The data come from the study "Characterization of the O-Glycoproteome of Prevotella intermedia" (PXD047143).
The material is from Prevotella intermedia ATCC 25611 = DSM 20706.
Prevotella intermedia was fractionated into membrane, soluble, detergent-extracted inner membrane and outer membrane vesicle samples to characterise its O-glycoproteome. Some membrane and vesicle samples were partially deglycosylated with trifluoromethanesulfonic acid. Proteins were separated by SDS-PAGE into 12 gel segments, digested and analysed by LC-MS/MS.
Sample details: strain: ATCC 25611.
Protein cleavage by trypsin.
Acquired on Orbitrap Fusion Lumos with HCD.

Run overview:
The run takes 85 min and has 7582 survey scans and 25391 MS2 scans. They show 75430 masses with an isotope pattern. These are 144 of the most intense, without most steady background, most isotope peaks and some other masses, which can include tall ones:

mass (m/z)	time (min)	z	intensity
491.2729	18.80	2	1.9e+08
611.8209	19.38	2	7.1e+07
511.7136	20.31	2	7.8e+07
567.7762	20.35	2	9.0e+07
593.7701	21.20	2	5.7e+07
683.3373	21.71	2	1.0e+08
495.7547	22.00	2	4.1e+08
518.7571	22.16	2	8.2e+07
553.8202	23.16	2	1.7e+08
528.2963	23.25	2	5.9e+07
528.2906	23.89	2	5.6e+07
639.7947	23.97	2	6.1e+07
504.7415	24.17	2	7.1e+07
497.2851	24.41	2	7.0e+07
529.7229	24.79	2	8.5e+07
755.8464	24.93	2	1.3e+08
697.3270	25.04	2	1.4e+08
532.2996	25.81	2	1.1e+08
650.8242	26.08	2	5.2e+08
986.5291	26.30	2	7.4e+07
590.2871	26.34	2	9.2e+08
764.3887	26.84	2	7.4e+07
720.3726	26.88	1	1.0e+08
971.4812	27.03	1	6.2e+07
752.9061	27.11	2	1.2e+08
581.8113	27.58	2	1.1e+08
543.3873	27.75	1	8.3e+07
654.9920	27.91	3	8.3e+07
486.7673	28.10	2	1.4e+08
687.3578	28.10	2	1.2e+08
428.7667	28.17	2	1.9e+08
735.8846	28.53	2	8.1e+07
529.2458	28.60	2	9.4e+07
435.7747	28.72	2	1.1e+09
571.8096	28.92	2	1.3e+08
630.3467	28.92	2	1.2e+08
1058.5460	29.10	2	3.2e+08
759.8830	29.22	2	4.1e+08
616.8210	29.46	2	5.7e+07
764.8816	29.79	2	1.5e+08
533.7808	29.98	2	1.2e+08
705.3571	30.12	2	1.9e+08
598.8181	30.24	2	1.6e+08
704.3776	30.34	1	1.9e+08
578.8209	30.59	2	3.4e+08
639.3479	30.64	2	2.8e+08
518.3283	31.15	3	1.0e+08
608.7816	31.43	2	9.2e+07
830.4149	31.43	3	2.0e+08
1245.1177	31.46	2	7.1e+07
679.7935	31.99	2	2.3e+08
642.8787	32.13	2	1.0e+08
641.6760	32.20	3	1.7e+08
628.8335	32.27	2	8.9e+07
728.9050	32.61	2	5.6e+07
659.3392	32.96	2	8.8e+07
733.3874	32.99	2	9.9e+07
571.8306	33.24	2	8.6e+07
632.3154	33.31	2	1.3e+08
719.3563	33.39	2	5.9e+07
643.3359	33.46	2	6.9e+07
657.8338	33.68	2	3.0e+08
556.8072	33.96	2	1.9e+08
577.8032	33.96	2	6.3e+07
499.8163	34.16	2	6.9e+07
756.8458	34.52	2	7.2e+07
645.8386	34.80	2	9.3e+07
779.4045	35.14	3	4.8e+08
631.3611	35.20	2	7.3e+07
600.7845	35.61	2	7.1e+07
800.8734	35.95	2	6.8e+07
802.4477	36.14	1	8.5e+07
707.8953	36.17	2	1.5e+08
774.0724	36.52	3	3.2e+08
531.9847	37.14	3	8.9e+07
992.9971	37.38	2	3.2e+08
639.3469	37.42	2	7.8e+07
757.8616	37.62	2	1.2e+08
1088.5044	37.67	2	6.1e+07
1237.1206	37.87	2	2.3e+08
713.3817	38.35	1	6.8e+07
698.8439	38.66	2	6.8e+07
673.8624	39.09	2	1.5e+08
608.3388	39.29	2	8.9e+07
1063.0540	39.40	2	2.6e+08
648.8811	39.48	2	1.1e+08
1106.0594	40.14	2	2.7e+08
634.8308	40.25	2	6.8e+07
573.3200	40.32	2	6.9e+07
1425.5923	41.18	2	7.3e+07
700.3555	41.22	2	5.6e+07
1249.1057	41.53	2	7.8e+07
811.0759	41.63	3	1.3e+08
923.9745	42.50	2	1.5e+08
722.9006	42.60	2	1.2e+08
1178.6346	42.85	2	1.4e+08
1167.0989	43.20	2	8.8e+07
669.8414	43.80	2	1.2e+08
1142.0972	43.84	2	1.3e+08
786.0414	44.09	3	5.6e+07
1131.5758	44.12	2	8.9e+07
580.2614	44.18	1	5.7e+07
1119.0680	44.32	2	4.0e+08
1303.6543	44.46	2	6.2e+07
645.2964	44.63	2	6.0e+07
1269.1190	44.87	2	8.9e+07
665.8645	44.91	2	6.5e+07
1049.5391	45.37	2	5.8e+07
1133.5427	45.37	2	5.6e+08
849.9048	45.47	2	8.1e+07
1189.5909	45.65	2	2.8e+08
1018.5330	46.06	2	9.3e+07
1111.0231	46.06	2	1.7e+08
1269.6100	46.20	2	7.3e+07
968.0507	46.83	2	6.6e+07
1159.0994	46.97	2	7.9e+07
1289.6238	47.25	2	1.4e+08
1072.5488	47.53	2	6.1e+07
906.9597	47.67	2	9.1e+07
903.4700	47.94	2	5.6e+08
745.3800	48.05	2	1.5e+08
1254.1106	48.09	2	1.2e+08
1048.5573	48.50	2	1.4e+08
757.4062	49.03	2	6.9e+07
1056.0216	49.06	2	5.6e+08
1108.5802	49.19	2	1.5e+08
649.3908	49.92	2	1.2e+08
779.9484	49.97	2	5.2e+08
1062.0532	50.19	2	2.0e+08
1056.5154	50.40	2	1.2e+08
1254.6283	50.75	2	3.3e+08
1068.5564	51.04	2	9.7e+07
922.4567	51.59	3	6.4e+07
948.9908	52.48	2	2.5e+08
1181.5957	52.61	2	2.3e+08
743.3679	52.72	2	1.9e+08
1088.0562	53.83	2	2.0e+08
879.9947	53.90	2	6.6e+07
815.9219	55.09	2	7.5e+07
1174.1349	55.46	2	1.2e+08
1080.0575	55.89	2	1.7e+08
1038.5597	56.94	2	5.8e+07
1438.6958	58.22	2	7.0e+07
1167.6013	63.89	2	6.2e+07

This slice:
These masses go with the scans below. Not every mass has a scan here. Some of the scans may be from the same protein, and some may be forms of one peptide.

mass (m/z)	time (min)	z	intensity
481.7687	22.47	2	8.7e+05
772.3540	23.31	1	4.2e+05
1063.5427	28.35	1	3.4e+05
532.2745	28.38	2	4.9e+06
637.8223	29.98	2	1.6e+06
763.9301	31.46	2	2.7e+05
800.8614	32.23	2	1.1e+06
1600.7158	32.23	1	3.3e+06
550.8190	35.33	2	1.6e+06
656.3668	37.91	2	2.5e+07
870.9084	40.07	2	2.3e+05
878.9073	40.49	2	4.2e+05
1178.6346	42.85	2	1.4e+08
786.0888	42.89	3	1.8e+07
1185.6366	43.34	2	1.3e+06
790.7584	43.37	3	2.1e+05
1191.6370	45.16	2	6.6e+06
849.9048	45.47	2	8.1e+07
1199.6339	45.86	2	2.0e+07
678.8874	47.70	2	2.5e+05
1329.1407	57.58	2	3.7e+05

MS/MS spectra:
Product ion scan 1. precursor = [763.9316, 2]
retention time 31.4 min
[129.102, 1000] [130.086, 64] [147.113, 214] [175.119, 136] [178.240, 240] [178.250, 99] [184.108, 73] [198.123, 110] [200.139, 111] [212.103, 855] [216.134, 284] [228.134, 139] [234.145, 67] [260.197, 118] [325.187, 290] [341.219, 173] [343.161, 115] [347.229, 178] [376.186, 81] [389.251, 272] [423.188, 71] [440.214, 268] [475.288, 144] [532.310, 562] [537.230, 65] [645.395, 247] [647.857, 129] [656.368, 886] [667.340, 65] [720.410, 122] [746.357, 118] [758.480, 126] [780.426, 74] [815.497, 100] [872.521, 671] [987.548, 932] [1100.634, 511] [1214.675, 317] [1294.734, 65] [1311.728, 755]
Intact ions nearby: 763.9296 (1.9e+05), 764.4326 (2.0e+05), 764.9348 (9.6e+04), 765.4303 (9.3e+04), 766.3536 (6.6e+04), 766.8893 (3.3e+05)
Potential peptides:
1) SKPNIDGGLIGGASLK, firm, 99%
Source protein: Triosephosphate isomerase (tpiA, A0A2M8TS90)
Marked peaks:
[129.102, 1000] [y(1)-H2O+] [130.086, 64] [y(1)-NH3+] [147.113, 214] [y(1)+] [175.119, 136] [?] [178.240, 240] [?] [178.250, 99] [?] [184.108, 73] [internal PN-CO] [198.123, 110] [b(2)-H2O+] [200.139, 111] [internal NI-CO] [212.103, 855] [internal PN] [216.134, 284] [b(2)+] [228.134, 139] [internal NI] [234.145, 67] [?] [260.197, 118] [y(2)+] [325.187, 290] [internal PNI] [341.219, 173] [internal GGLI] [343.161, 115] [internal NID] [347.229, 178] [y(3)+] [376.186, 81] [?] [389.251, 272] [?] [423.188, 71] [?] [440.214, 268] [internal PNID] [475.288, 144] [y(5)+] [532.310, 562] [y(6)+] [537.230, 65] [?] [645.395, 247] [y(7)+] [647.857, 129] [y(14)-NH3++] [656.368, 886] [y(14)++] [667.340, 65] [?] [720.410, 122] [y(15)++] [746.357, 118] [?] [758.480, 126] [y(8)+] [780.426, 74] [?] [815.497, 100] [y(9)+] [872.521, 671] [y(10)+] [987.548, 932] [y(11)+] [1100.634, 511] [y(12)+] [1214.675, 317] [y(13)+] [1294.734, 65] [?] [1311.728, 755] [y(14)+]

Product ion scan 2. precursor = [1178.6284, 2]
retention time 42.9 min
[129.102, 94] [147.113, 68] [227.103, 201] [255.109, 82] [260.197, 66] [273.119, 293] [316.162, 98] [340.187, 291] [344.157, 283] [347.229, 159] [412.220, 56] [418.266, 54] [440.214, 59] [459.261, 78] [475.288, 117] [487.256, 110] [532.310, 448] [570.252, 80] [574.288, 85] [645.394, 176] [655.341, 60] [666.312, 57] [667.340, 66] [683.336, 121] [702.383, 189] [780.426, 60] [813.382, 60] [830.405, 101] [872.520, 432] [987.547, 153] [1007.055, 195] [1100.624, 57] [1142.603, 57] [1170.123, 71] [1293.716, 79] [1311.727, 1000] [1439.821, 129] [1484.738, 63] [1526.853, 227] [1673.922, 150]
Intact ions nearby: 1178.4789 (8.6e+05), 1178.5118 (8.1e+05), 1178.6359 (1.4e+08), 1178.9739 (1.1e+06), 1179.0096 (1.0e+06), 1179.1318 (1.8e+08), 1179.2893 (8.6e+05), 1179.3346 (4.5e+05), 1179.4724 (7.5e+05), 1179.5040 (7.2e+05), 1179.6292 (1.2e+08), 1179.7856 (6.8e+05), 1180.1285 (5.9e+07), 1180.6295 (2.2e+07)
Compared with scan 1, the neutral mass is about 829.39 Da heavier. Shared peaks include that scan's y(3)+, y(5)+, y(6)+, y(7)+, y(10)+, y(11)+, y(12)+ and y(14)+.
Potential peptides:
1) ASNAPELFSKPNIDGGLIGGASLK, firm, 99%
Source protein: Triosephosphate isomerase (tpiA, A0A2M8TS90)
Marked peaks:
[129.102, 94] [y(1)-H2O+] [147.113, 68] [y(1)+] [227.103, 201] [internal PE] [255.109, 82] [b(3)-H2O+] [260.197, 66] [y(2)+] [273.119, 293] [b(3)+] [316.162, 98] [a(4)+] [340.187, 291] [internal PEL] [344.157, 283] [b(4)+] [347.229, 159] [y(3)+] [412.220, 56] [?] [418.266, 54] [y(4)+] [440.214, 59] [internal PNID] [459.261, 78] [?] [475.288, 117] [y(5)+] [487.256, 110] [internal PELF] [532.310, 448] [y(6)+] [570.252, 80] [b(6)+] [574.288, 85] [internal PELFS] [645.394, 176] [y(7)+] [655.341, 60] [a(7)+] [666.312, 57] [b(7)-NH3+] [667.340, 66] [?] [683.336, 121] [b(7)+] [702.383, 189] [internal PELFSK] [780.426, 60] [?] [813.382, 60] [b(8)-NH3+] [830.405, 101] [b(8)+] [872.520, 432] [y(10)+] [987.547, 153] [y(11)+] [1007.055, 195] [y(20)++] [1100.624, 57] [y(12)+] [1142.603, 57] [?] [1170.123, 71] [precursor-NH3++] [1293.716, 79] [y(14)-H2O+] [1311.727, 1000] [y(14)+] [1439.821, 129] [y(15)+] [1484.738, 63] [b(14)+] [1526.853, 227] [y(16)+] [1673.922, 150] [y(17)+]

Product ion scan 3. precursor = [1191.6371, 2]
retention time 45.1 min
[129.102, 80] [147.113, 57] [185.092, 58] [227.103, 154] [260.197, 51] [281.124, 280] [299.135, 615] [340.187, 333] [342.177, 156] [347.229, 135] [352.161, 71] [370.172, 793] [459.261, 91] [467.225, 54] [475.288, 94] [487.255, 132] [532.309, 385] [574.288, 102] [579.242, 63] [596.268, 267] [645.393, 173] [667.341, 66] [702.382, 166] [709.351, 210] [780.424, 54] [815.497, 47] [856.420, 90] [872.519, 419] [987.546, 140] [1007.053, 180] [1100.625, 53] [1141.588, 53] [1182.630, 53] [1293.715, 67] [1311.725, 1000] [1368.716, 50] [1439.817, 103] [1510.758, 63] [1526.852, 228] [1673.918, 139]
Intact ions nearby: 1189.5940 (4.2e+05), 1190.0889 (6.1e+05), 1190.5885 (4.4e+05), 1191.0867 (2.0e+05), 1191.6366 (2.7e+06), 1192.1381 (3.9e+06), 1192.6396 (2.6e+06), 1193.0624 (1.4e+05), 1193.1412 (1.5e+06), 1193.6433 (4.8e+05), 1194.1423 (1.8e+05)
Compared with scan 2, this peptide measures about 26.02 Da heavier. Recurring here: that scan's y(10)+, y(11)+, y(12)+, y(14)+, y(15)+, y(16)+, y(17)+ and y(20)++. Moved by the same mass: scan 2's b(3)+ to 299.135, b(4)+ to 370.172, b(6)+ to 596.268, b(7)+ to 709.351, b(8)+ to 856.420.
Potential peptides:
1) (+26.02)-ASNAPELFSKPNIDGGLIGGASLK, good, 90%
Source protein: Triosephosphate isomerase (tpiA, A0A2M8TS90)
Marked peaks:
[129.102, 80] [y(1)-H2O+] [147.113, 57] [y(1)+] [185.092, 58] [b(2)+] [227.103, 154] [internal PE] [260.197, 51] [y(2)+] [281.124, 280] [b(3)-H2O+] [299.135, 615] [b(3)+] [340.187, 333] [internal PEL] [342.177, 156] [a(4)+] [347.229, 135] [y(3)+] [352.161, 71] [b(4)-H2O+] [370.172, 793] [b(4)+] [459.261, 91] [?] [467.225, 54] [b(5)+] [475.288, 94] [y(5)+] [487.255, 132] [internal PELF] [532.309, 385] [y(6)+] [574.288, 102] [internal PELFS] [579.242, 63] [b(6)-NH3+] [596.268, 267] [b(6)+] [645.393, 173] [y(7)+] [667.341, 66] [?] [702.382, 166] [internal PELFSK] [709.351, 210] [b(7)+] [780.424, 54] [?] [815.497, 47] [y(9)+] [856.420, 90] [b(8)+] [872.519, 419] [y(10)+] [987.546, 140] [y(11)+] [1007.053, 180] [y(20)++] [1100.625, 53] [y(12)+] [1141.588, 53] [?] [1182.630, 53] [precursor-H2O++] [1293.715, 67] [y(14)-H2O+] [1311.725, 1000] [y(14)+] [1368.716, 50] [?] [1439.817, 103] [y(15)+] [1510.758, 63] [b(14)+] [1526.852, 228] [y(16)+] [1673.918, 139] [y(17)+]

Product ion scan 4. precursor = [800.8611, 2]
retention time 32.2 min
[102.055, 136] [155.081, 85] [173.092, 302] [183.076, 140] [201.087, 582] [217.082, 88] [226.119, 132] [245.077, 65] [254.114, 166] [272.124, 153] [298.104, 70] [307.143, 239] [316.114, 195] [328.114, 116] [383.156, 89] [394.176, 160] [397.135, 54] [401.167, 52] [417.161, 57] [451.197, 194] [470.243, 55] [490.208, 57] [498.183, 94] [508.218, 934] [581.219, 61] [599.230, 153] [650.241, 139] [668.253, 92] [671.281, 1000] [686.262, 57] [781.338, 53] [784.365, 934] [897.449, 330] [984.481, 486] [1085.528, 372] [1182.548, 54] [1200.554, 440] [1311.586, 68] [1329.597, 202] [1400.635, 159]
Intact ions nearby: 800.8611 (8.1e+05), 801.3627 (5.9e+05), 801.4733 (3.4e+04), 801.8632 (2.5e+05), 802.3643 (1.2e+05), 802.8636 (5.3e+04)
Potential peptides:
1) EAAEDTSILYGGSC(+57.02)K, firm, 99%
Source protein: Triosephosphate isomerase (tpiA, A0A2M8TS90)
Marked peaks:
[102.055, 136] [a(1)+] [155.081, 85] [?] [173.092, 302] [a(2)+] [183.076, 140] [b(2)-H2O+] [201.087, 582] [b(2)+] [217.082, 88] [internal DT] [226.119, 132] [?] [245.077, 65] [internal ED] [254.114, 166] [b(3)-H2O+] [272.124, 153] [b(3)+] [298.104, 70] [internal AED-H2O] [307.143, 239] [y(2)+] [316.114, 195] [internal AED] [328.114, 116] [?] [383.156, 89] [b(4)-H2O+] [394.176, 160] [y(3)+] [397.135, 54] [?] [401.167, 52] [b(4)+] [417.161, 57] [internal AEDT] [451.197, 194] [y(4)+] [470.243, 55] [?] [490.208, 57] [y(5)-H2O+] [498.183, 94] [b(5)-H2O+] [508.218, 934] [y(5)+] [581.219, 61] [?] [599.230, 153] [b(6)-H2O+] [650.241, 139] [?] [668.253, 92] [?] [671.281, 1000] [y(6)+] [686.262, 57] [b(7)-H2O+] [781.338, 53] [?] [784.365, 934] [y(7)+] [897.449, 330] [y(8)+] [984.481, 486] [y(9)+] [1085.528, 372] [y(10)+] [1182.548, 54] [y(11)-H2O+] [1200.554, 440] [y(11)+] [1311.586, 68] [y(12)-H2O+] [1329.597, 202] [y(12)+] [1400.635, 159] [y(13)+]

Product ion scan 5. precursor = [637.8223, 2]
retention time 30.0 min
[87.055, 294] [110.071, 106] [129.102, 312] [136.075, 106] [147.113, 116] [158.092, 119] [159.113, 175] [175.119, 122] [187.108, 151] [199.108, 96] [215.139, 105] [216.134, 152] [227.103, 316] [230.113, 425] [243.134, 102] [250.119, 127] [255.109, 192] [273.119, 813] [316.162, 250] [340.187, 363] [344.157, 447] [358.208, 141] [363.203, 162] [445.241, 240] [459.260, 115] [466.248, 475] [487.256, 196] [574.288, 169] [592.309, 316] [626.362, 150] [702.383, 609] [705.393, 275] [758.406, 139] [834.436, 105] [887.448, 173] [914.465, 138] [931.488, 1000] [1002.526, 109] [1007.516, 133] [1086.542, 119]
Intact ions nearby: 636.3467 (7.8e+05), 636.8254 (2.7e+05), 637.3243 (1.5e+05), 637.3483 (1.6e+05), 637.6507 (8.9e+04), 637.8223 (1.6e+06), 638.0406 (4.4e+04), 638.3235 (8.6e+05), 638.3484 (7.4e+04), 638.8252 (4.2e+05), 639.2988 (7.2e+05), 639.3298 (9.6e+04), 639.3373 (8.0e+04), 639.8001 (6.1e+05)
Relative to scan 2, the neutral mass is about 1081.61 Da lighter. Recurring here: that scan's b(3)+ and b(4)+. Shifted by that mass, divided by the ion's charge: that scan's y(14)+ to 230.113 (y(2)+ here), y(15)+ to 358.208 (y(3)+ here), y(16)+ to 445.241 (y(4)+ here), y(17)+ to 592.309 (y(5)+ here), y(20)++ to 466.248 (y(8)++ here).
Potential peptides:
1) ASNAPELFSKPN, firm, 99%
Source protein: Triosephosphate isomerase (tpiA, A0A2M8TS90)
Marked peaks:
[87.055, 294] [immonium N] [110.071, 106] [?] [129.102, 312] [?] [136.075, 106] [?] [147.113, 116] [?] [158.092, 119] [?] [159.113, 175] [?] [175.119, 122] [?] [187.108, 151] [?] [199.108, 96] [internal PE-CO] [215.139, 105] [internal EL-CO] [216.134, 152] [internal SK] [227.103, 316] [internal PE] [230.113, 425] [y(2)+] [243.134, 102] [internal EL] [250.119, 127] [?] [255.109, 192] [b(3)-H2O+] [273.119, 813] [b(3)+] [316.162, 250] [a(4)+] [340.187, 363] [internal PEL] [344.157, 447] [b(4)+] [358.208, 141] [y(3)+] [363.203, 162] [internal FSK] [445.241, 240] [y(4)+] [459.260, 115] [?] [466.248, 475] [y(8)++] [487.256, 196] [internal PELF] [574.288, 169] [internal PELFS] [592.309, 316] [y(5)+] [626.362, 150] [?] [702.383, 609] [internal PELFSK] [705.393, 275] [y(6)+] [758.406, 139] [?] [834.436, 105] [y(7)+] [887.448, 173] [?] [914.465, 138] [y(8)-NH3+] [931.488, 1000] [y(8)+] [1002.526, 109] [y(9)+] [1007.516, 133] [?] [1086.542, 119] [?]

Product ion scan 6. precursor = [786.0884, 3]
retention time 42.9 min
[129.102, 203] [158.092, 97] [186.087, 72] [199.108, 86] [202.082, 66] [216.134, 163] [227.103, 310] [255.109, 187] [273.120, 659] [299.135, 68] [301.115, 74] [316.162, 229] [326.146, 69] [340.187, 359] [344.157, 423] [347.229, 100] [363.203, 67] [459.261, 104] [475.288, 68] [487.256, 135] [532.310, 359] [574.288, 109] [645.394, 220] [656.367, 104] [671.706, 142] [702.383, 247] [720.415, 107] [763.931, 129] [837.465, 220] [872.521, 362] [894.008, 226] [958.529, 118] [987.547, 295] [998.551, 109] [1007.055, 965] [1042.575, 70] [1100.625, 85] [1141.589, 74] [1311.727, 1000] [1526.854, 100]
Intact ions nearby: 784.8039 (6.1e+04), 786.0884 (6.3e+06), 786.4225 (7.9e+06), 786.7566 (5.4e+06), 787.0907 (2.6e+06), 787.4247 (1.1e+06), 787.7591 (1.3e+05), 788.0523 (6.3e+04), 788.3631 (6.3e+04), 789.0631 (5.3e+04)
Same neutral mass as scan 2, in a different charge state and at about the same time. Shared peaks include that scan's y(6)+, y(7)+, y(10)+, y(11)+, y(12)+, y(14)+, y(16)+ and y(20)++.
Potential peptides:
1) ASNAPELFSKPNIDGGLIGGASLK, firm, 99%
Source protein: Triosephosphate isomerase (tpiA, A0A2M8TS90)
Marked peaks:
[129.102, 203] [y(1)-H2O+] [158.092, 97] [internal NA-CO] [186.087, 72] [internal NA] [199.108, 86] [internal PE-CO] [202.082, 66] [internal SN] [216.134, 163] [internal SK] [227.103, 310] [internal PE] [255.109, 187] [b(3)-H2O+] [273.120, 659] [b(3)+] [299.135, 68] [?] [301.115, 74] [?] [316.162, 229] [a(4)+] [326.146, 69] [b(4)-H2O+] [340.187, 359] [internal PEL] [344.157, 423] [b(4)+] [347.229, 100] [y(3)+] [363.203, 67] [internal FSK] [459.261, 104] [?] [475.288, 68] [y(5)+] [487.256, 135] [internal PELF] [532.310, 359] [y(6)+] [574.288, 109] [internal PELFS] [645.394, 220] [y(7)+] [656.367, 104] [y(14)++] [671.706, 142] [?] [702.383, 247] [internal PELFSK] [720.415, 107] [y(15)++] [763.931, 129] [y(16)++] [837.465, 220] [y(17)++] [872.521, 362] [y(10)+] [894.008, 226] [y(18)++] [958.529, 118] [y(19)++] [987.547, 295] [y(11)+] [998.551, 109] [y(20)-NH3++] [1007.055, 965] [y(20)++] [1042.575, 70] [y(21)++] [1100.625, 85] [y(12)+] [1141.589, 74] [?] [1311.727, 1000] [y(14)+] [1526.854, 100] [y(16)+]

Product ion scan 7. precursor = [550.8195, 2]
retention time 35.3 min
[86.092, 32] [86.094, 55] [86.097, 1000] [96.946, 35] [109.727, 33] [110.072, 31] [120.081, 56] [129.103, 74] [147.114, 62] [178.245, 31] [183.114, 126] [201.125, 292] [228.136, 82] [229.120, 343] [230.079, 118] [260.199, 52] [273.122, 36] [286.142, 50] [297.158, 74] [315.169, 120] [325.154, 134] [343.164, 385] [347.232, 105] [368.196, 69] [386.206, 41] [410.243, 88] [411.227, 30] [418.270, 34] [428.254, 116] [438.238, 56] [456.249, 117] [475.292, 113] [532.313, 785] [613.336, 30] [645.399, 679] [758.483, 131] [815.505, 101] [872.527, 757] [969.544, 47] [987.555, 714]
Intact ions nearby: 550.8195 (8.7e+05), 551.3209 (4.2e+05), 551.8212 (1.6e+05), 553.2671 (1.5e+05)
Relative to scan 1, this peptide measures about 426.22 Da lighter. Shared peaks include that scan's y(3)+, y(5)+, y(6)+, y(7)+, y(8)+, y(9)+, y(10)+ and y(11)+.
Potential peptides:
1) IDGGLIGGASLK, firm, 99%
Source protein: Triosephosphate isomerase (tpiA, A0A2M8TS90)
Marked peaks:
[86.092, 32] [?] [86.094, 55] [?] [86.097, 1000] [immonium L/I] [96.946, 35] [?] [109.727, 33] [?] [110.072, 31] [?] [120.081, 56] [?] [129.103, 74] [y(1)-H2O+] [147.114, 62] [y(1)+] [178.245, 31] [?] [183.114, 126] [?] [201.125, 292] [a(2)+] [228.136, 82] [internal GGL] [229.120, 343] [b(2)+] [230.079, 118] [internal DGG] [260.199, 52] [y(2)+] [273.122, 36] [internal GGAS] [286.142, 50] [b(3)+] [297.158, 74] [?] [315.169, 120] [a(4)+] [325.154, 134] [b(4)-H2O+] [343.164, 385] [b(4)+] [347.232, 105] [y(3)+] [368.196, 69] [?] [386.206, 41] [?] [410.243, 88] [?] [411.227, 30] [?] [418.270, 34] [y(4)+] [428.254, 116] [y(10)-NH3++] [438.238, 56] [b(5)-H2O+] [456.249, 117] [b(5)+] [475.292, 113] [y(5)+] [532.313, 785] [y(6)+] [613.336, 30] [?] [645.399, 679] [y(7)+] [758.483, 131] [y(8)+] [815.505, 101] [y(9)+] [872.527, 757] [y(10)+] [969.544, 47] [y(11)-H2O+] [987.555, 714] [y(11)+]

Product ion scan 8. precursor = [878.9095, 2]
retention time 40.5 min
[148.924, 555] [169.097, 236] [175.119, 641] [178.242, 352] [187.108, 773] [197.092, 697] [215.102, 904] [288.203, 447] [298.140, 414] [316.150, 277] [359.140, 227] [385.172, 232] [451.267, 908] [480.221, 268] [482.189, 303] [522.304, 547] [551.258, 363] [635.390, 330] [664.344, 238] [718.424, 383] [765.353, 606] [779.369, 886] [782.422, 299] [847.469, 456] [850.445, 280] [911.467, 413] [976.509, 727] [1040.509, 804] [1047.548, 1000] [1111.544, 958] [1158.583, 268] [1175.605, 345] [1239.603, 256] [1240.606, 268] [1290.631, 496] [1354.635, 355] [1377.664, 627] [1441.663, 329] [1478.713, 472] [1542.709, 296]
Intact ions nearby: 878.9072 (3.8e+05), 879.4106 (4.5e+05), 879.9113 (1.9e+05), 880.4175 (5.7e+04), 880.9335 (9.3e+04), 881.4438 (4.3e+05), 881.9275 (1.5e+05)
Potential peptides:
1) (+42.01)-TATSDQAEEM(+15.99)LAYIR, good, 85%
Source protein: Triosephosphate isomerase (tpiA, A0A2M8TS90)
Marked peaks:
[148.924, 555] [?] [169.097, 236] [?] [175.119, 641] [y(1)+] [178.242, 352] [?] [187.108, 773] [a(2)+] [197.092, 697] [b(2)-H2O+] [215.102, 904] [b(2)+] [288.203, 447] [y(2)+] [298.140, 414] [b(3)-H2O+] [316.150, 277] [b(3)+] [359.140, 227] [?] [385.172, 232] [b(4)-H2O+] [451.267, 908] [y(3)+] [480.221, 268] [?] [482.189, 303] [?] [522.304, 547] [y(4)+] [551.258, 363] [?] [635.390, 330] [y(5)+] [664.344, 238] [?] [718.424, 383] [y(6)-CH4SO+] [765.353, 606] [?] [779.369, 886] [?] [782.422, 299] [y(6)+] [847.469, 456] [y(7)-CH4SO+] [850.445, 280] [?] [911.467, 413] [y(7)+] [976.509, 727] [y(8)-CH4SO+] [1040.509, 804] [y(8)+] [1047.548, 1000] [y(9)-CH4SO+] [1111.544, 958] [y(9)+] [1158.583, 268] [?] [1175.605, 345] [y(10)-CH4SO+] [1239.603, 256] [y(10)+] [1240.606, 268] [y(10)+ 13C] [1290.631, 496] [y(11)-CH4SO+] [1354.635, 355] [y(11)+] [1377.664, 627] [y(12)-CH4SO+] [1441.663, 329] [y(12)+] [1478.713, 472] [y(13)-CH4SO+] [1542.709, 296] [y(13)+]

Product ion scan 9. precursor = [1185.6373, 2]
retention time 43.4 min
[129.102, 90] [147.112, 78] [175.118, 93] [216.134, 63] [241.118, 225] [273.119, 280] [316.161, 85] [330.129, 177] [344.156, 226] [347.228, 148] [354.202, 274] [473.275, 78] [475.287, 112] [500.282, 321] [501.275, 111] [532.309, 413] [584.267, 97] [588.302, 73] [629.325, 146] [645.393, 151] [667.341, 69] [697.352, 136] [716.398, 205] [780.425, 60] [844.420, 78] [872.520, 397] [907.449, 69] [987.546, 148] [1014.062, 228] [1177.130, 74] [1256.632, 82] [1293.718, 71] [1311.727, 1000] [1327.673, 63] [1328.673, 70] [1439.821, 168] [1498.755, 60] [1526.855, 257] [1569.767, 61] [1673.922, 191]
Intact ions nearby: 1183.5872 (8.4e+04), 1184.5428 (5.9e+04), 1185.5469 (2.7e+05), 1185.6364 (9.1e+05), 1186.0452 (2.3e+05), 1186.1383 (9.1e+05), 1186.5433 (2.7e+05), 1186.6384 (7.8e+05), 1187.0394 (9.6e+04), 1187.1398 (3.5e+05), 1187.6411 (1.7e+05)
Relative to scan 6, this peptide measures about 14.02 Da heavier. Recurring here: that scan's y(3)+, y(5)+, y(6)+, y(7)+, y(10)+, y(11)+, y(14)+ and y(16)+. Shifted by that mass, divided by the ion's charge: that scan's y(20)++ to 1014.062.
Potential peptides:
1) ASNAPE(+14.02)LFSKPNIDGGLIGGASLK, good, 90%
Source protein: Triosephosphate isomerase (tpiA, A0A2M8TS90)
Marked peaks:
[129.102, 90] [y(1)-H2O+] [147.112, 78] [y(1)+] [175.118, 93] [?] [216.134, 63] [internal SK] [241.118, 225] [internal PE(+14.02)] [273.119, 280] [b(3)+] [316.161, 85] [a(4)+] [330.129, 177] [?] [344.156, 226] [b(4)+] [347.228, 148] [y(3)+] [354.202, 274] [internal PE(+14.02)L] [473.275, 78] [?] [475.287, 112] [y(5)+] [500.282, 321] [?] [501.275, 111] [?] [532.309, 413] [y(6)+] [584.267, 97] [b(6)+] [588.302, 73] [internal PE(+14.02)LFS] [629.325, 146] [?] [645.393, 151] [y(7)+] [667.341, 69] [?] [697.352, 136] [b(7)+] [716.398, 205] [internal PE(+14.02)LFSK] [780.425, 60] [?] [844.420, 78] [b(8)+] [872.520, 397] [y(10)+] [907.449, 69] [?] [987.546, 148] [y(11)+] [1014.062, 228] [y(20)++] [1177.130, 74] [precursor-NH3++] [1256.632, 82] [?] [1293.718, 71] [y(14)-H2O+] [1311.727, 1000] [y(14)+] [1327.673, 63] [?] [1328.673, 70] [?] [1439.821, 168] [y(15)+] [1498.755, 60] [b(14)+] [1526.855, 257] [y(16)+] [1569.767, 61] [?] [1673.922, 191] [y(17)+]

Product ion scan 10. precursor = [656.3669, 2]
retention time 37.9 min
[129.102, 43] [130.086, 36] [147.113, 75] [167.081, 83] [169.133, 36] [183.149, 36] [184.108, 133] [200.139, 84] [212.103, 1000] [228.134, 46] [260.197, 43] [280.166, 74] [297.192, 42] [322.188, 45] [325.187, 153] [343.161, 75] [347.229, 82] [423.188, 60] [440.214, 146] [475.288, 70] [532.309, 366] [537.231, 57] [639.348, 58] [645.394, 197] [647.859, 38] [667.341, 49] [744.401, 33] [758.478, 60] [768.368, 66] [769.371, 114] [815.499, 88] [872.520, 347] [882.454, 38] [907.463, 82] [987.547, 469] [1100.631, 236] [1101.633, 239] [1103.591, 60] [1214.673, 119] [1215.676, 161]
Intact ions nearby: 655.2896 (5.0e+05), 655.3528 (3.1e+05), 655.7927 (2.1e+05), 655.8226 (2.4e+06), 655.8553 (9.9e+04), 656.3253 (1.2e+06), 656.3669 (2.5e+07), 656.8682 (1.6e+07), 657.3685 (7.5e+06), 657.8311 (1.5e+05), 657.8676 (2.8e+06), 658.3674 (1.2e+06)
Against scan 7, this peptide measures about 211.09 Da heavier. The peaks in common include scan 7's y(3)+, y(5)+, y(6)+, y(7)+, y(8)+, y(9)+, y(10)+ and y(11)+. Shifted by that mass: scan 7's b(2)+ to 440.214 (b(4)+ here), b(5)+ to 667.341 (b(7)+ here).
Potential peptides:
1) PNIDGGLIGGASLK, firm, 99%
Source protein: Triosephosphate isomerase (tpiA, A0A2M8TS90)
Marked peaks:
[129.102, 43] [y(1)-H2O+] [130.086, 36] [y(1)-NH3+] [147.113, 75] [y(1)+] [167.081, 83] [?] [169.133, 36] [?] [183.149, 36] [?] [184.108, 133] [a(2)+] [200.139, 84] [internal NI-CO] [212.103, 1000] [b(2)+] [228.134, 46] [internal NI] [260.197, 43] [y(2)+] [280.166, 74] [?] [297.192, 42] [a(3)+] [322.188, 45] [?] [325.187, 153] [b(3)+] [343.161, 75] [internal NID] [347.229, 82] [y(3)+] [423.188, 60] [b(4)-NH3+] [440.214, 146] [b(4)+] [475.288, 70] [y(5)+] [532.309, 366] [y(6)+] [537.231, 57] [b(6)-NH3+] [639.348, 58] [a(7)+] [645.394, 197] [y(7)+] [647.859, 38] [precursor-NH3++] [667.341, 49] [b(7)+] [744.401, 33] [?] [758.478, 60] [y(8)+] [768.368, 66] [?] [769.371, 114] [?] [815.499, 88] [y(9)+] [872.520, 347] [y(10)+] [882.454, 38] [?] [907.463, 82] [?] [987.547, 469] [y(11)+] [1100.631, 236] [y(12)+] [1101.633, 239] [y(12)+ 13C] [1103.591, 60] [?] [1214.673, 119] [y(13)+] [1215.676, 161] [y(13)+ 13C]

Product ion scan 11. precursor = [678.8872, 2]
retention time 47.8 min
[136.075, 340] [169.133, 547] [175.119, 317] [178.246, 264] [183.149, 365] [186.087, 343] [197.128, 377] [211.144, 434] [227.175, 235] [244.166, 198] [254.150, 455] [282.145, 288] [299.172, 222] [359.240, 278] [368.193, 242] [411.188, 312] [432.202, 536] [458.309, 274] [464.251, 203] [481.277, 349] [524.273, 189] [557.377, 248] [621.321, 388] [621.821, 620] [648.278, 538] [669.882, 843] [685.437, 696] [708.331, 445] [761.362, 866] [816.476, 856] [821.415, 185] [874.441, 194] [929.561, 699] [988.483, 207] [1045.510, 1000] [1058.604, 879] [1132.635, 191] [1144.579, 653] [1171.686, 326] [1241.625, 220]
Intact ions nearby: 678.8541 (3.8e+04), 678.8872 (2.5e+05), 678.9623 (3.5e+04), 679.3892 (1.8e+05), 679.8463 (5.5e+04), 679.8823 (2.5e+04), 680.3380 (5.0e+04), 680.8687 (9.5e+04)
Potential peptides:
1) QGIELMQVVALR, firm, 99%
Source protein: Transcription-repair-coupling factor (mfd, A0A2A6EEI1)
Marked peaks:
[136.075, 340] [?] [169.133, 547] [?] [175.119, 317] [y(1)+] [178.246, 264] [?] [183.149, 365] [?] [186.087, 343] [b(2)+] [197.128, 377] [?] [211.144, 434] [?] [227.175, 235] [?] [244.166, 198] [?] [254.150, 455] [?] [282.145, 288] [b(3)-NH3+] [299.172, 222] [b(3)+] [359.240, 278] [y(3)+] [368.193, 242] [?] [411.188, 312] [b(4)-NH3+] [432.202, 536] [?] [458.309, 274] [y(4)+] [464.251, 203] [?] [481.277, 349] [?] [524.273, 189] [b(5)-NH3+] [557.377, 248] [y(5)+] [621.321, 388] [?] [621.821, 620] [?] [648.278, 538] [?] [669.882, 843] [precursor-H2O++] [685.437, 696] [y(6)+] [708.331, 445] [?] [761.362, 866] [?] [816.476, 856] [y(7)+] [821.415, 185] [?] [874.441, 194] [?] [929.561, 699] [y(8)+] [988.483, 207] [?] [1045.510, 1000] [?] [1058.604, 879] [y(9)+] [1132.635, 191] [?] [1144.579, 653] [?] [1171.686, 326] [y(10)+] [1241.625, 220] [?]

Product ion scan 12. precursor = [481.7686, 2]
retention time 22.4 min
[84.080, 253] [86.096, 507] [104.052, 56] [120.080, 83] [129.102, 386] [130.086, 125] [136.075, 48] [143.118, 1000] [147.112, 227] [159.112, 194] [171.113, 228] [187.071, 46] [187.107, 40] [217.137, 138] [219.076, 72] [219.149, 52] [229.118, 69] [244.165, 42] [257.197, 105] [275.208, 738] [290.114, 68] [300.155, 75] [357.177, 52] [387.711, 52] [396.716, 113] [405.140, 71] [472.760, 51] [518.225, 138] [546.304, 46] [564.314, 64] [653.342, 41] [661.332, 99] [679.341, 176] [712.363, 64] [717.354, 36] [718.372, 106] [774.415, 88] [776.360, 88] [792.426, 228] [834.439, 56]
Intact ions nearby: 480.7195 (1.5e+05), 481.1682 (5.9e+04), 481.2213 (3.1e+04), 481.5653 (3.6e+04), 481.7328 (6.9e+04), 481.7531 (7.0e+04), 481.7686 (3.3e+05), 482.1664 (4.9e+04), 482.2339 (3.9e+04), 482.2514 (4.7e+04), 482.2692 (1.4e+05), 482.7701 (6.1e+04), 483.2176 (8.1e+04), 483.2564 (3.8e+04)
Potential peptides:
1) GIIDAW(+31.99)KK, good, 90%
Source protein: Triosephosphate isomerase (tpiA, A0A2M8TS90)
Marked peaks:
[84.080, 253] [immonium K-NH3] [86.096, 507] [immonium L/I] [104.052, 56] [?] [120.080, 83] [?] [129.102, 386] [y(1)-H2O+] [130.086, 125] [y(1)-NH3+] [136.075, 48] [?] [143.118, 1000] [a(2)+] [147.112, 227] [y(1)+] [159.112, 194] [?] [171.113, 228] [b(2)+] [187.071, 46] [internal DA] [187.107, 40] [?] [217.137, 138] [?] [219.076, 72] [?] [219.149, 52] [?] [229.118, 69] [internal ID] [244.165, 42] [?] [257.197, 105] [y(2)-H2O+] [275.208, 738] [y(2)+] [290.114, 68] [internal AW(+31.99)] [300.155, 75] [internal IDA] [357.177, 52] [?] [387.711, 52] [y(6)-H2O++] [396.716, 113] [y(6)++] [405.140, 71] [internal DAW(+31.99)] [472.760, 51] [precursor-H2O++] [518.225, 138] [internal IDAW(+31.99)] [546.304, 46] [y(4)-H2O+] [564.314, 64] [y(4)+] [653.342, 41] [?] [661.332, 99] [y(5)-H2O+] [679.341, 176] [y(5)+] [712.363, 64] [?] [717.354, 36] [?] [718.372, 106] [?] [774.415, 88] [y(6)-H2O+] [776.360, 88] [?] [792.426, 228] [y(6)+] [834.439, 56] [?]

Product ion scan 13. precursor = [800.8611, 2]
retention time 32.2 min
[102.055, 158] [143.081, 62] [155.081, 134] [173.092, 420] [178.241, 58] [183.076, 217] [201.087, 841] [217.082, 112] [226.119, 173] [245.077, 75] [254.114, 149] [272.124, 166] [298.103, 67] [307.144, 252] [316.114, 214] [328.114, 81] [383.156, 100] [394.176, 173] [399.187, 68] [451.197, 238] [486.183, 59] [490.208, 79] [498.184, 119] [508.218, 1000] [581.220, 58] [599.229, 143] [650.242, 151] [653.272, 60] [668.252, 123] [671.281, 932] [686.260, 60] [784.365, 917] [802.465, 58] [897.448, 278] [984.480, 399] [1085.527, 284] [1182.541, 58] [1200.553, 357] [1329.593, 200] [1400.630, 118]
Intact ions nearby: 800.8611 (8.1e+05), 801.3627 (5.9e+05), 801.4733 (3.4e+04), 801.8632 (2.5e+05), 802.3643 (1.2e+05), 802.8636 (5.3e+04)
The same precursor as scan 4 and at about the same time. Shared peaks include scan 4's y(6)+, y(7)+, y(8)+, y(9)+, y(10)+, y(11)+, y(12)+ and y(13)+.
Potential peptides:
1) EAAEDTSILYGGSC(+57.02)K, firm, 99%
Source protein: Triosephosphate isomerase (tpiA, A0A2M8TS90)
Marked peaks:
[102.055, 158] [a(1)+] [143.081, 62] [internal AA] [155.081, 134] [?] [173.092, 420] [a(2)+] [178.241, 58] [?] [183.076, 217] [b(2)-H2O+] [201.087, 841] [b(2)+] [217.082, 112] [internal DT] [226.119, 173] [?] [245.077, 75] [internal ED] [254.114, 149] [b(3)-H2O+] [272.124, 166] [b(3)+] [298.103, 67] [internal AED-H2O] [307.144, 252] [y(2)+] [316.114, 214] [internal AED] [328.114, 81] [?] [383.156, 100] [b(4)-H2O+] [394.176, 173] [y(3)+] [399.187, 68] [?] [451.197, 238] [y(4)+] [486.183, 59] [?] [490.208, 79] [y(5)-H2O+] [498.184, 119] [b(5)-H2O+] [508.218, 1000] [y(5)+] [581.220, 58] [?] [599.229, 143] [b(6)-H2O+] [650.242, 151] [?] [653.272, 60] [y(6)-H2O+] [668.252, 123] [?] [671.281, 932] [y(6)+] [686.260, 60] [b(7)-H2O+] [784.365, 917] [y(7)+] [802.465, 58] [?] [897.448, 278] [y(8)+] [984.480, 399] [y(9)+] [1085.527, 284] [y(10)+] [1182.541, 58] [y(11)-H2O+] [1200.553, 357] [y(11)+] [1329.593, 200] [y(12)+] [1400.630, 118] [y(13)+]

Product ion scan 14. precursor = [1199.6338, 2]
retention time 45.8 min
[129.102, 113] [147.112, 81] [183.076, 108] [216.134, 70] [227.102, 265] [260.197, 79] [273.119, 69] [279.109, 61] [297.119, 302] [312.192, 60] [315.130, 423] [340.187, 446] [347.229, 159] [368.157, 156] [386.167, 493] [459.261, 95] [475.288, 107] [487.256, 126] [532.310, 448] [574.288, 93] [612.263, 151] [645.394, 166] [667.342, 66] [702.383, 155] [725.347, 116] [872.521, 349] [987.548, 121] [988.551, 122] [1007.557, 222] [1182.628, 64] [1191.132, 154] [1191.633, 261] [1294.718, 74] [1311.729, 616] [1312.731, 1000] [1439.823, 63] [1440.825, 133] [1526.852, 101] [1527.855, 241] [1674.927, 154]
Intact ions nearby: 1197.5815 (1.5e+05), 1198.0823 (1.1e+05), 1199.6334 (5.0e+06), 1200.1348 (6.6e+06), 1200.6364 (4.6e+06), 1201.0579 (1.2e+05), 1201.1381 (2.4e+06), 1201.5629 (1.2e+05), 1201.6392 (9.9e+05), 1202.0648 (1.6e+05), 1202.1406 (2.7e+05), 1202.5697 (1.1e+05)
Relative to scan 6, this peptide measures about 42.01 Da heavier. Recurring here: that scan's y(3)+, y(5)+, y(6)+, y(7)+, y(10)+, y(11)+, y(14)+ and y(16)+. Shifted by that mass: that scan's b(3)+ to 315.130, b(4)+ to 386.167.
Potential peptides:
1) (+42.01)-ASNAPELFSKPNIDGGLIGGASLK, good, 90%
Source protein: Triosephosphate isomerase (tpiA, A0A2M8TS90)
Marked peaks:
[129.102, 113] [y(1)-H2O+] [147.112, 81] [y(1)+] [183.076, 108] [b(2)-H2O+] [216.134, 70] [internal SK] [227.102, 265] [internal PE] [260.197, 79] [y(2)+] [273.119, 69] [internal SNA] [279.109, 61] [?] [297.119, 302] [b(3)-H2O+] [312.192, 60] [?] [315.130, 423] [b(3)+] [340.187, 446] [internal PEL] [347.229, 159] [y(3)+] [368.157, 156] [b(4)-H2O+] [386.167, 493] [b(4)+] [459.261, 95] [?] [475.288, 107] [y(5)+] [487.256, 126] [internal PELF] [532.310, 448] [y(6)+] [574.288, 93] [internal PELFS] [612.263, 151] [b(6)+] [645.394, 166] [y(7)+] [667.342, 66] [?] [702.383, 155] [internal PELFSK] [725.347, 116] [b(7)+] [872.521, 349] [y(10)+] [987.548, 121] [y(11)+] [988.551, 122] [y(11)+ 13C] [1007.557, 222] [?] [1182.628, 64] [?] [1191.132, 154] [precursor-NH3++] [1191.633, 261] [precursor-NH3++ 13C] [1294.718, 74] [?] [1311.729, 616] [y(14)+] [1312.731, 1000] [?] [1439.823, 63] [y(15)+] [1440.825, 133] [?] [1526.852, 101] [y(16)+] [1527.855, 241] [?] [1674.927, 154] [?]

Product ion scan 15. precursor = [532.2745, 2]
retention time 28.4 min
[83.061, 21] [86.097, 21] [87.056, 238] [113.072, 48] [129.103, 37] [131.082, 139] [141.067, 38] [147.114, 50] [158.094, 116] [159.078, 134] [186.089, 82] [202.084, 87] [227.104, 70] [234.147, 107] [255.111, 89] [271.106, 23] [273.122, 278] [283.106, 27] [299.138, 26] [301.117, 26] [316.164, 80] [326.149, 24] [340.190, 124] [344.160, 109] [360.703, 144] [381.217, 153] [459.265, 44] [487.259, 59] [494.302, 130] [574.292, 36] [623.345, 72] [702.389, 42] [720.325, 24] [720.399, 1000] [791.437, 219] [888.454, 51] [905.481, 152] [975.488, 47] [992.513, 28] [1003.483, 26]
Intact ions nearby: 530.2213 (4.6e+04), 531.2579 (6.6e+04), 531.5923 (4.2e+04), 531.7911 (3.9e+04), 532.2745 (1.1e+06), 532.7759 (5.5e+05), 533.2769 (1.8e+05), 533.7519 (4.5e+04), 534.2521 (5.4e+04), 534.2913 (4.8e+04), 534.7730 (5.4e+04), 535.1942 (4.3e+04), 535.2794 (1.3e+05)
Relative to scan 5, the neutral mass is about 211.10 Da lighter. Shared peaks include that scan's b(3)+ and b(4)+. Shifted by that mass: scan 5's y(3)+ to 147.114 (y(1)+ here), y(4)+ to 234.147 (y(2)+ here), y(5)+ to 381.217 (y(3)+ here), y(6)+ to 494.302 (y(4)+ here), y(7)+ to 623.345 (y(5)+ here).
Potential peptides:
1) ASNAPELFSK, firm, 99%
Source protein: Triosephosphate isomerase (tpiA, A0A2M8TS90)
Marked peaks:
[83.061, 21] [?] [86.097, 21] [immonium L/I] [87.056, 238] [immonium N] [113.072, 48] [?] [129.103, 37] [y(1)-H2O+] [131.082, 139] [a(2)+] [141.067, 38] [b(2)-H2O+] [147.114, 50] [y(1)+] [158.094, 116] [internal NA-CO] [159.078, 134] [b(2)+] [186.089, 82] [internal NA] [202.084, 87] [internal SN] [227.104, 70] [internal PE] [234.147, 107] [y(2)+] [255.111, 89] [b(3)-H2O+] [271.106, 23] [?] [273.122, 278] [b(3)+] [283.106, 27] [?] [299.138, 26] [?] [301.117, 26] [?] [316.164, 80] [a(4)+] [326.149, 24] [b(4)-H2O+] [340.190, 124] [internal PEL] [344.160, 109] [b(4)+] [360.703, 144] [y(6)++] [381.217, 153] [y(3)+] [459.265, 44] [?] [487.259, 59] [internal PELF] [494.302, 130] [y(4)+] [574.292, 36] [internal PELFS] [623.345, 72] [y(5)+] [702.389, 42] [y(6)-H2O+] [720.325, 24] [?] [720.399, 1000] [y(6)+] [791.437, 219] [y(7)+] [888.454, 51] [y(8)-NH3+] [905.481, 152] [y(8)+] [975.488, 47] [y(9)-NH3+] [992.513, 28] [y(9)+] [1003.483, 26] [?]

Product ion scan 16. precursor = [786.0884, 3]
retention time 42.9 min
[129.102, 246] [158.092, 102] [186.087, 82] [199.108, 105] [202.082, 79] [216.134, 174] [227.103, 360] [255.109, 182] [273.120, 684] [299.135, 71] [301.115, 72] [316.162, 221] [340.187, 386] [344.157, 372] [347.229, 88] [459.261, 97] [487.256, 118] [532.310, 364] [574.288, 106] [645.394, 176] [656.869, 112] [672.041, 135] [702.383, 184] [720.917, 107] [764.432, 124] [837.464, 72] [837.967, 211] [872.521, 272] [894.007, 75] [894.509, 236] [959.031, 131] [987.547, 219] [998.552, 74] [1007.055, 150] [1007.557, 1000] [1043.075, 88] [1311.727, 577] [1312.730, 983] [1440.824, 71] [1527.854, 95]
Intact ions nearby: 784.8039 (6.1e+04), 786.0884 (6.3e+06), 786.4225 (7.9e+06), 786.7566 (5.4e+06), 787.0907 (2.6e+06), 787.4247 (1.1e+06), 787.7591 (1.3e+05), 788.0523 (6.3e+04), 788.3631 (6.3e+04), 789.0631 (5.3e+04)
Same precursor as scan 6 and at about the same time. Shared peaks include that scan's y(6)+, y(7)+, y(10)+, y(11)+, y(14)+, y(17)++, y(18)++ and y(20)++.
Potential peptides:
1) ASNAPELFSKPNIDGGLIGGASLK, good, 90%
Source protein: Triosephosphate isomerase (tpiA, A0A2M8TS90)
Marked peaks:
[129.102, 246] [y(1)-H2O+] [158.092, 102] [?] [186.087, 82] [internal GGA] [199.108, 105] [?] [202.082, 79] [?] [216.134, 174] [?] [227.103, 360] [?] [255.109, 182] [b(3)-H2O+] [273.120, 684] [b(3)+] [299.135, 71] [?] [301.115, 72] [?] [316.162, 221] [a(4)+] [340.187, 386] [internal PEL] [344.157, 372] [b(4)+] [347.229, 88] [y(3)+] [459.261, 97] [?] [487.256, 118] [internal PELF] [532.310, 364] [y(6)+] [574.288, 106] [internal PELFS] [645.394, 176] [y(7)+] [656.869, 112] [?] [672.041, 135] [?] [702.383, 184] [internal PELFSK] [720.917, 107] [?] [764.432, 124] [?] [837.464, 72] [y(17)++] [837.967, 211] [?] [872.521, 272] [y(10)+] [894.007, 75] [y(18)++] [894.509, 236] [?] [959.031, 131] [?] [987.547, 219] [y(11)+] [998.552, 74] [?] [1007.055, 150] [y(20)++] [1007.557, 1000] [?] [1043.075, 88] [?] [1311.727, 577] [y(14)+] [1312.730, 983] [?] [1440.824, 71] [?] [1527.854, 95] [?]

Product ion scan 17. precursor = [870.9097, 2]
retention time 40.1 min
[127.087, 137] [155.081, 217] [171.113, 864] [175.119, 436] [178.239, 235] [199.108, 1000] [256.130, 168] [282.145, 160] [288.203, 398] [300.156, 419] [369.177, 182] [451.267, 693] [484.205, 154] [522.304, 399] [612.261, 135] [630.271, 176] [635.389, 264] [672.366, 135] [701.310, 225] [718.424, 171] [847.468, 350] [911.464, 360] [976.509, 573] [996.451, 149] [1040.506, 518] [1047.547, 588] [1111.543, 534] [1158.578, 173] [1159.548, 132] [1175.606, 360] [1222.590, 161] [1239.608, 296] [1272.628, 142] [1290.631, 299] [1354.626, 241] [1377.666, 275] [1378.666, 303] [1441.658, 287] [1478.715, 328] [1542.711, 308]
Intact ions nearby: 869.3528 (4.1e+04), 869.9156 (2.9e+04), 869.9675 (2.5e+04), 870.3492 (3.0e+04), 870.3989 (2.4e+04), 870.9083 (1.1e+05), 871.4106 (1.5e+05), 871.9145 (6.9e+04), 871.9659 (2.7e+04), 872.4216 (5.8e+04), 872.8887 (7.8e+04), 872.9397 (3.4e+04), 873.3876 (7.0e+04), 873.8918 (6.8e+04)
Compared with scan 8, this peptide measures about 16.00 Da lighter. Recurring here: scan 8's y(5)+, y(7)+, y(8)+, y(9)+, y(10)+, y(11)+, y(12)+ and y(13)+. Moved by the same mass: that scan's b(2)+ to 199.108, b(3)+ to 300.156.
Potential peptides:
1) (+26.02)-TATSDQAEEM(+15.99)LAYIR, fair, 80%
Source protein: Triosephosphate isomerase (tpiA, A0A2M8TS90), if the peptide is right
Marked peaks:
[127.087, 137] [?] [155.081, 217] [?] [171.113, 864] [a(2)+] [175.119, 436] [y(1)+] [178.239, 235] [?] [199.108, 1000] [b(2)+] [256.130, 168] [?] [282.145, 160] [b(3)-H2O+] [288.203, 398] [y(2)+] [300.156, 419] [b(3)+] [369.177, 182] [b(4)-H2O+] [451.267, 693] [y(3)+] [484.205, 154] [b(5)-H2O+] [522.304, 399] [y(4)+] [612.261, 135] [b(6)-H2O+] [630.271, 176] [b(6)+] [635.389, 264] [y(5)+] [672.366, 135] [?] [701.310, 225] [b(7)+] [718.424, 171] [y(6)-CH4SO+] [847.468, 350] [y(7)-CH4SO+] [911.464, 360] [y(7)+] [976.509, 573] [y(8)-CH4SO+] [996.451, 149] [?] [1040.506, 518] [y(8)+] [1047.547, 588] [y(9)-CH4SO+] [1111.543, 534] [y(9)+] [1158.578, 173] [?] [1159.548, 132] [?] [1175.606, 360] [y(10)-CH4SO+] [1222.590, 161] [y(10)-NH3+] [1239.608, 296] [y(10)+] [1272.628, 142] [?] [1290.631, 299] [y(11)-CH4SO+] [1354.626, 241] [y(11)+] [1377.666, 275] [y(12)-CH4SO+] [1378.666, 303] [y(12)-CH4SO+ 13C] [1441.658, 287] [y(12)+] [1478.715, 328] [y(13)-CH4SO+] [1542.711, 308] [y(13)+]

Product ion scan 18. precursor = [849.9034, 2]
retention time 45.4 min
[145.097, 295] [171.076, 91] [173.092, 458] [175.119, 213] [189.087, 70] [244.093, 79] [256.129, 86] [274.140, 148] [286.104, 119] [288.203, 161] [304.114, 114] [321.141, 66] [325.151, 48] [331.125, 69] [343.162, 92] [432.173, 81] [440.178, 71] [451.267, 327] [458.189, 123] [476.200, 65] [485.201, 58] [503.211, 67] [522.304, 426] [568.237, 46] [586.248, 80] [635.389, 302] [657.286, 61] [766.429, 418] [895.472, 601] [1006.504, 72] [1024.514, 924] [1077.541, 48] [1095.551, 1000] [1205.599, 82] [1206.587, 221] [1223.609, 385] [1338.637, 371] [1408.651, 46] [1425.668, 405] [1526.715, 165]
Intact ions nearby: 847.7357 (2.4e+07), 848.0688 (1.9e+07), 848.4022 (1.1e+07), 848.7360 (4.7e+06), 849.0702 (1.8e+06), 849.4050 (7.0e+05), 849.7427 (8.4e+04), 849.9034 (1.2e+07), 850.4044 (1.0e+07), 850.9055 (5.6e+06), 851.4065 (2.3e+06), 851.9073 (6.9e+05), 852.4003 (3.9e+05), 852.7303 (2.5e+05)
Against scan 8, the neutral mass is about 58.01 Da lighter. Shared peaks include that scan's y(1)+, y(2)+, y(3)+, y(4)+ and y(5)+.
Potential peptides:
1) TATSDQAEEMLAYIR, firm, 99%
Source protein: Triosephosphate isomerase (tpiA, A0A2M8TS90)
Marked peaks:
[145.097, 295] [a(2)+] [171.076, 91] [internal TS-H2O] [173.092, 458] [b(2)+] [175.119, 213] [y(1)+] [189.087, 70] [internal TS] [244.093, 79] [internal DQ] [256.129, 86] [b(3)-H2O+] [274.140, 148] [b(3)+] [286.104, 119] [internal TSD-H2O] [288.203, 161] [y(2)+] [304.114, 114] [internal TSD] [321.141, 66] [?] [325.151, 48] [?] [331.125, 69] [internal SDQ] [343.162, 92] [b(4)-H2O+] [432.173, 81] [internal TSDQ] [440.178, 71] [?] [451.267, 327] [y(3)+] [458.189, 123] [b(5)-H2O+] [476.200, 65] [b(5)+] [485.201, 58] [?] [503.211, 67] [?] [522.304, 426] [y(4)+] [568.237, 46] [?] [586.248, 80] [b(6)-H2O+] [635.389, 302] [y(5)+] [657.286, 61] [b(7)-H2O+] [766.429, 418] [y(6)+] [895.472, 601] [y(7)+] [1006.504, 72] [y(8)-H2O+] [1024.514, 924] [y(8)+] [1077.541, 48] [y(9)-H2O+] [1095.551, 1000] [y(9)+] [1205.599, 82] [y(10)-H2O+] [1206.587, 221] [y(10)-NH3+] [1223.609, 385] [y(10)+] [1338.637, 371] [y(11)+] [1408.651, 46] [y(12)-NH3+] [1425.668, 405] [y(12)+] [1526.715, 165] [y(13)+]

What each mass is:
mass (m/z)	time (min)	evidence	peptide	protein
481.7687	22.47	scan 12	GIIDAW(+31.99)KK	tpiA
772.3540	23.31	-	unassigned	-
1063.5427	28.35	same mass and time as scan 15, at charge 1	ASNAPELFSK	tpiA
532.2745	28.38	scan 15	ASNAPELFSK	tpiA
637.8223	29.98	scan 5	ASNAPELFSKPN	tpiA
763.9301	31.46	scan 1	SKPNIDGGLIGGASLK	tpiA
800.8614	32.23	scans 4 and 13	EAAEDTSILYGGSC(+57.02)K	tpiA
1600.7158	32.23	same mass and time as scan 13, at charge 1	EAAEDTSILYGGSC(+57.02)K	tpiA
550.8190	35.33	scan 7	IDGGLIGGASLK	tpiA
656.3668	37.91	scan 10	PNIDGGLIGGASLK	tpiA
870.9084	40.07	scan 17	(+26.02)-TATSDQAEEM(+15.99)LAYIR (uncertain)	tpiA, if the peptide is right
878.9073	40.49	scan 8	(+42.01)-TATSDQAEEM(+15.99)LAYIR	tpiA
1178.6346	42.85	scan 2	ASNAPELFSKPNIDGGLIGGASLK	tpiA
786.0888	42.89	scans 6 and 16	ASNAPELFSKPNIDGGLIGGASLK	tpiA
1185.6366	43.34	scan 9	ASNAPE(+14.02)LFSKPNIDGGLIGGASLK	tpiA
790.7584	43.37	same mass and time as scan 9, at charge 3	ASNAPE(+14.02)LFSKPNIDGGLIGGASLK	tpiA
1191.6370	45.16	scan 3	(+26.02)-ASNAPELFSKPNIDGGLIGGASLK	tpiA
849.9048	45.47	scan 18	TATSDQAEEMLAYIR	tpiA
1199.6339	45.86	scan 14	(+42.01)-ASNAPELFSKPNIDGGLIGGASLK	tpiA
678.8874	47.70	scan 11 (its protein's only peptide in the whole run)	QGIELMQVVALR	mfd (rests on one peptide)
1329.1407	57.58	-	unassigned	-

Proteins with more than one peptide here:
- Scans 1, 2, 3, 4, 5, 6, 7, 8, 9, 10, 12, 13, 14, 15, 16 and 18: 9 peptides of Triosephosphate isomerase (tpiA, A0A2M8TS90). These scans cover residues 631-645, 655-693 and 699-706 of its 706 residues. Scan 17 may belong here too.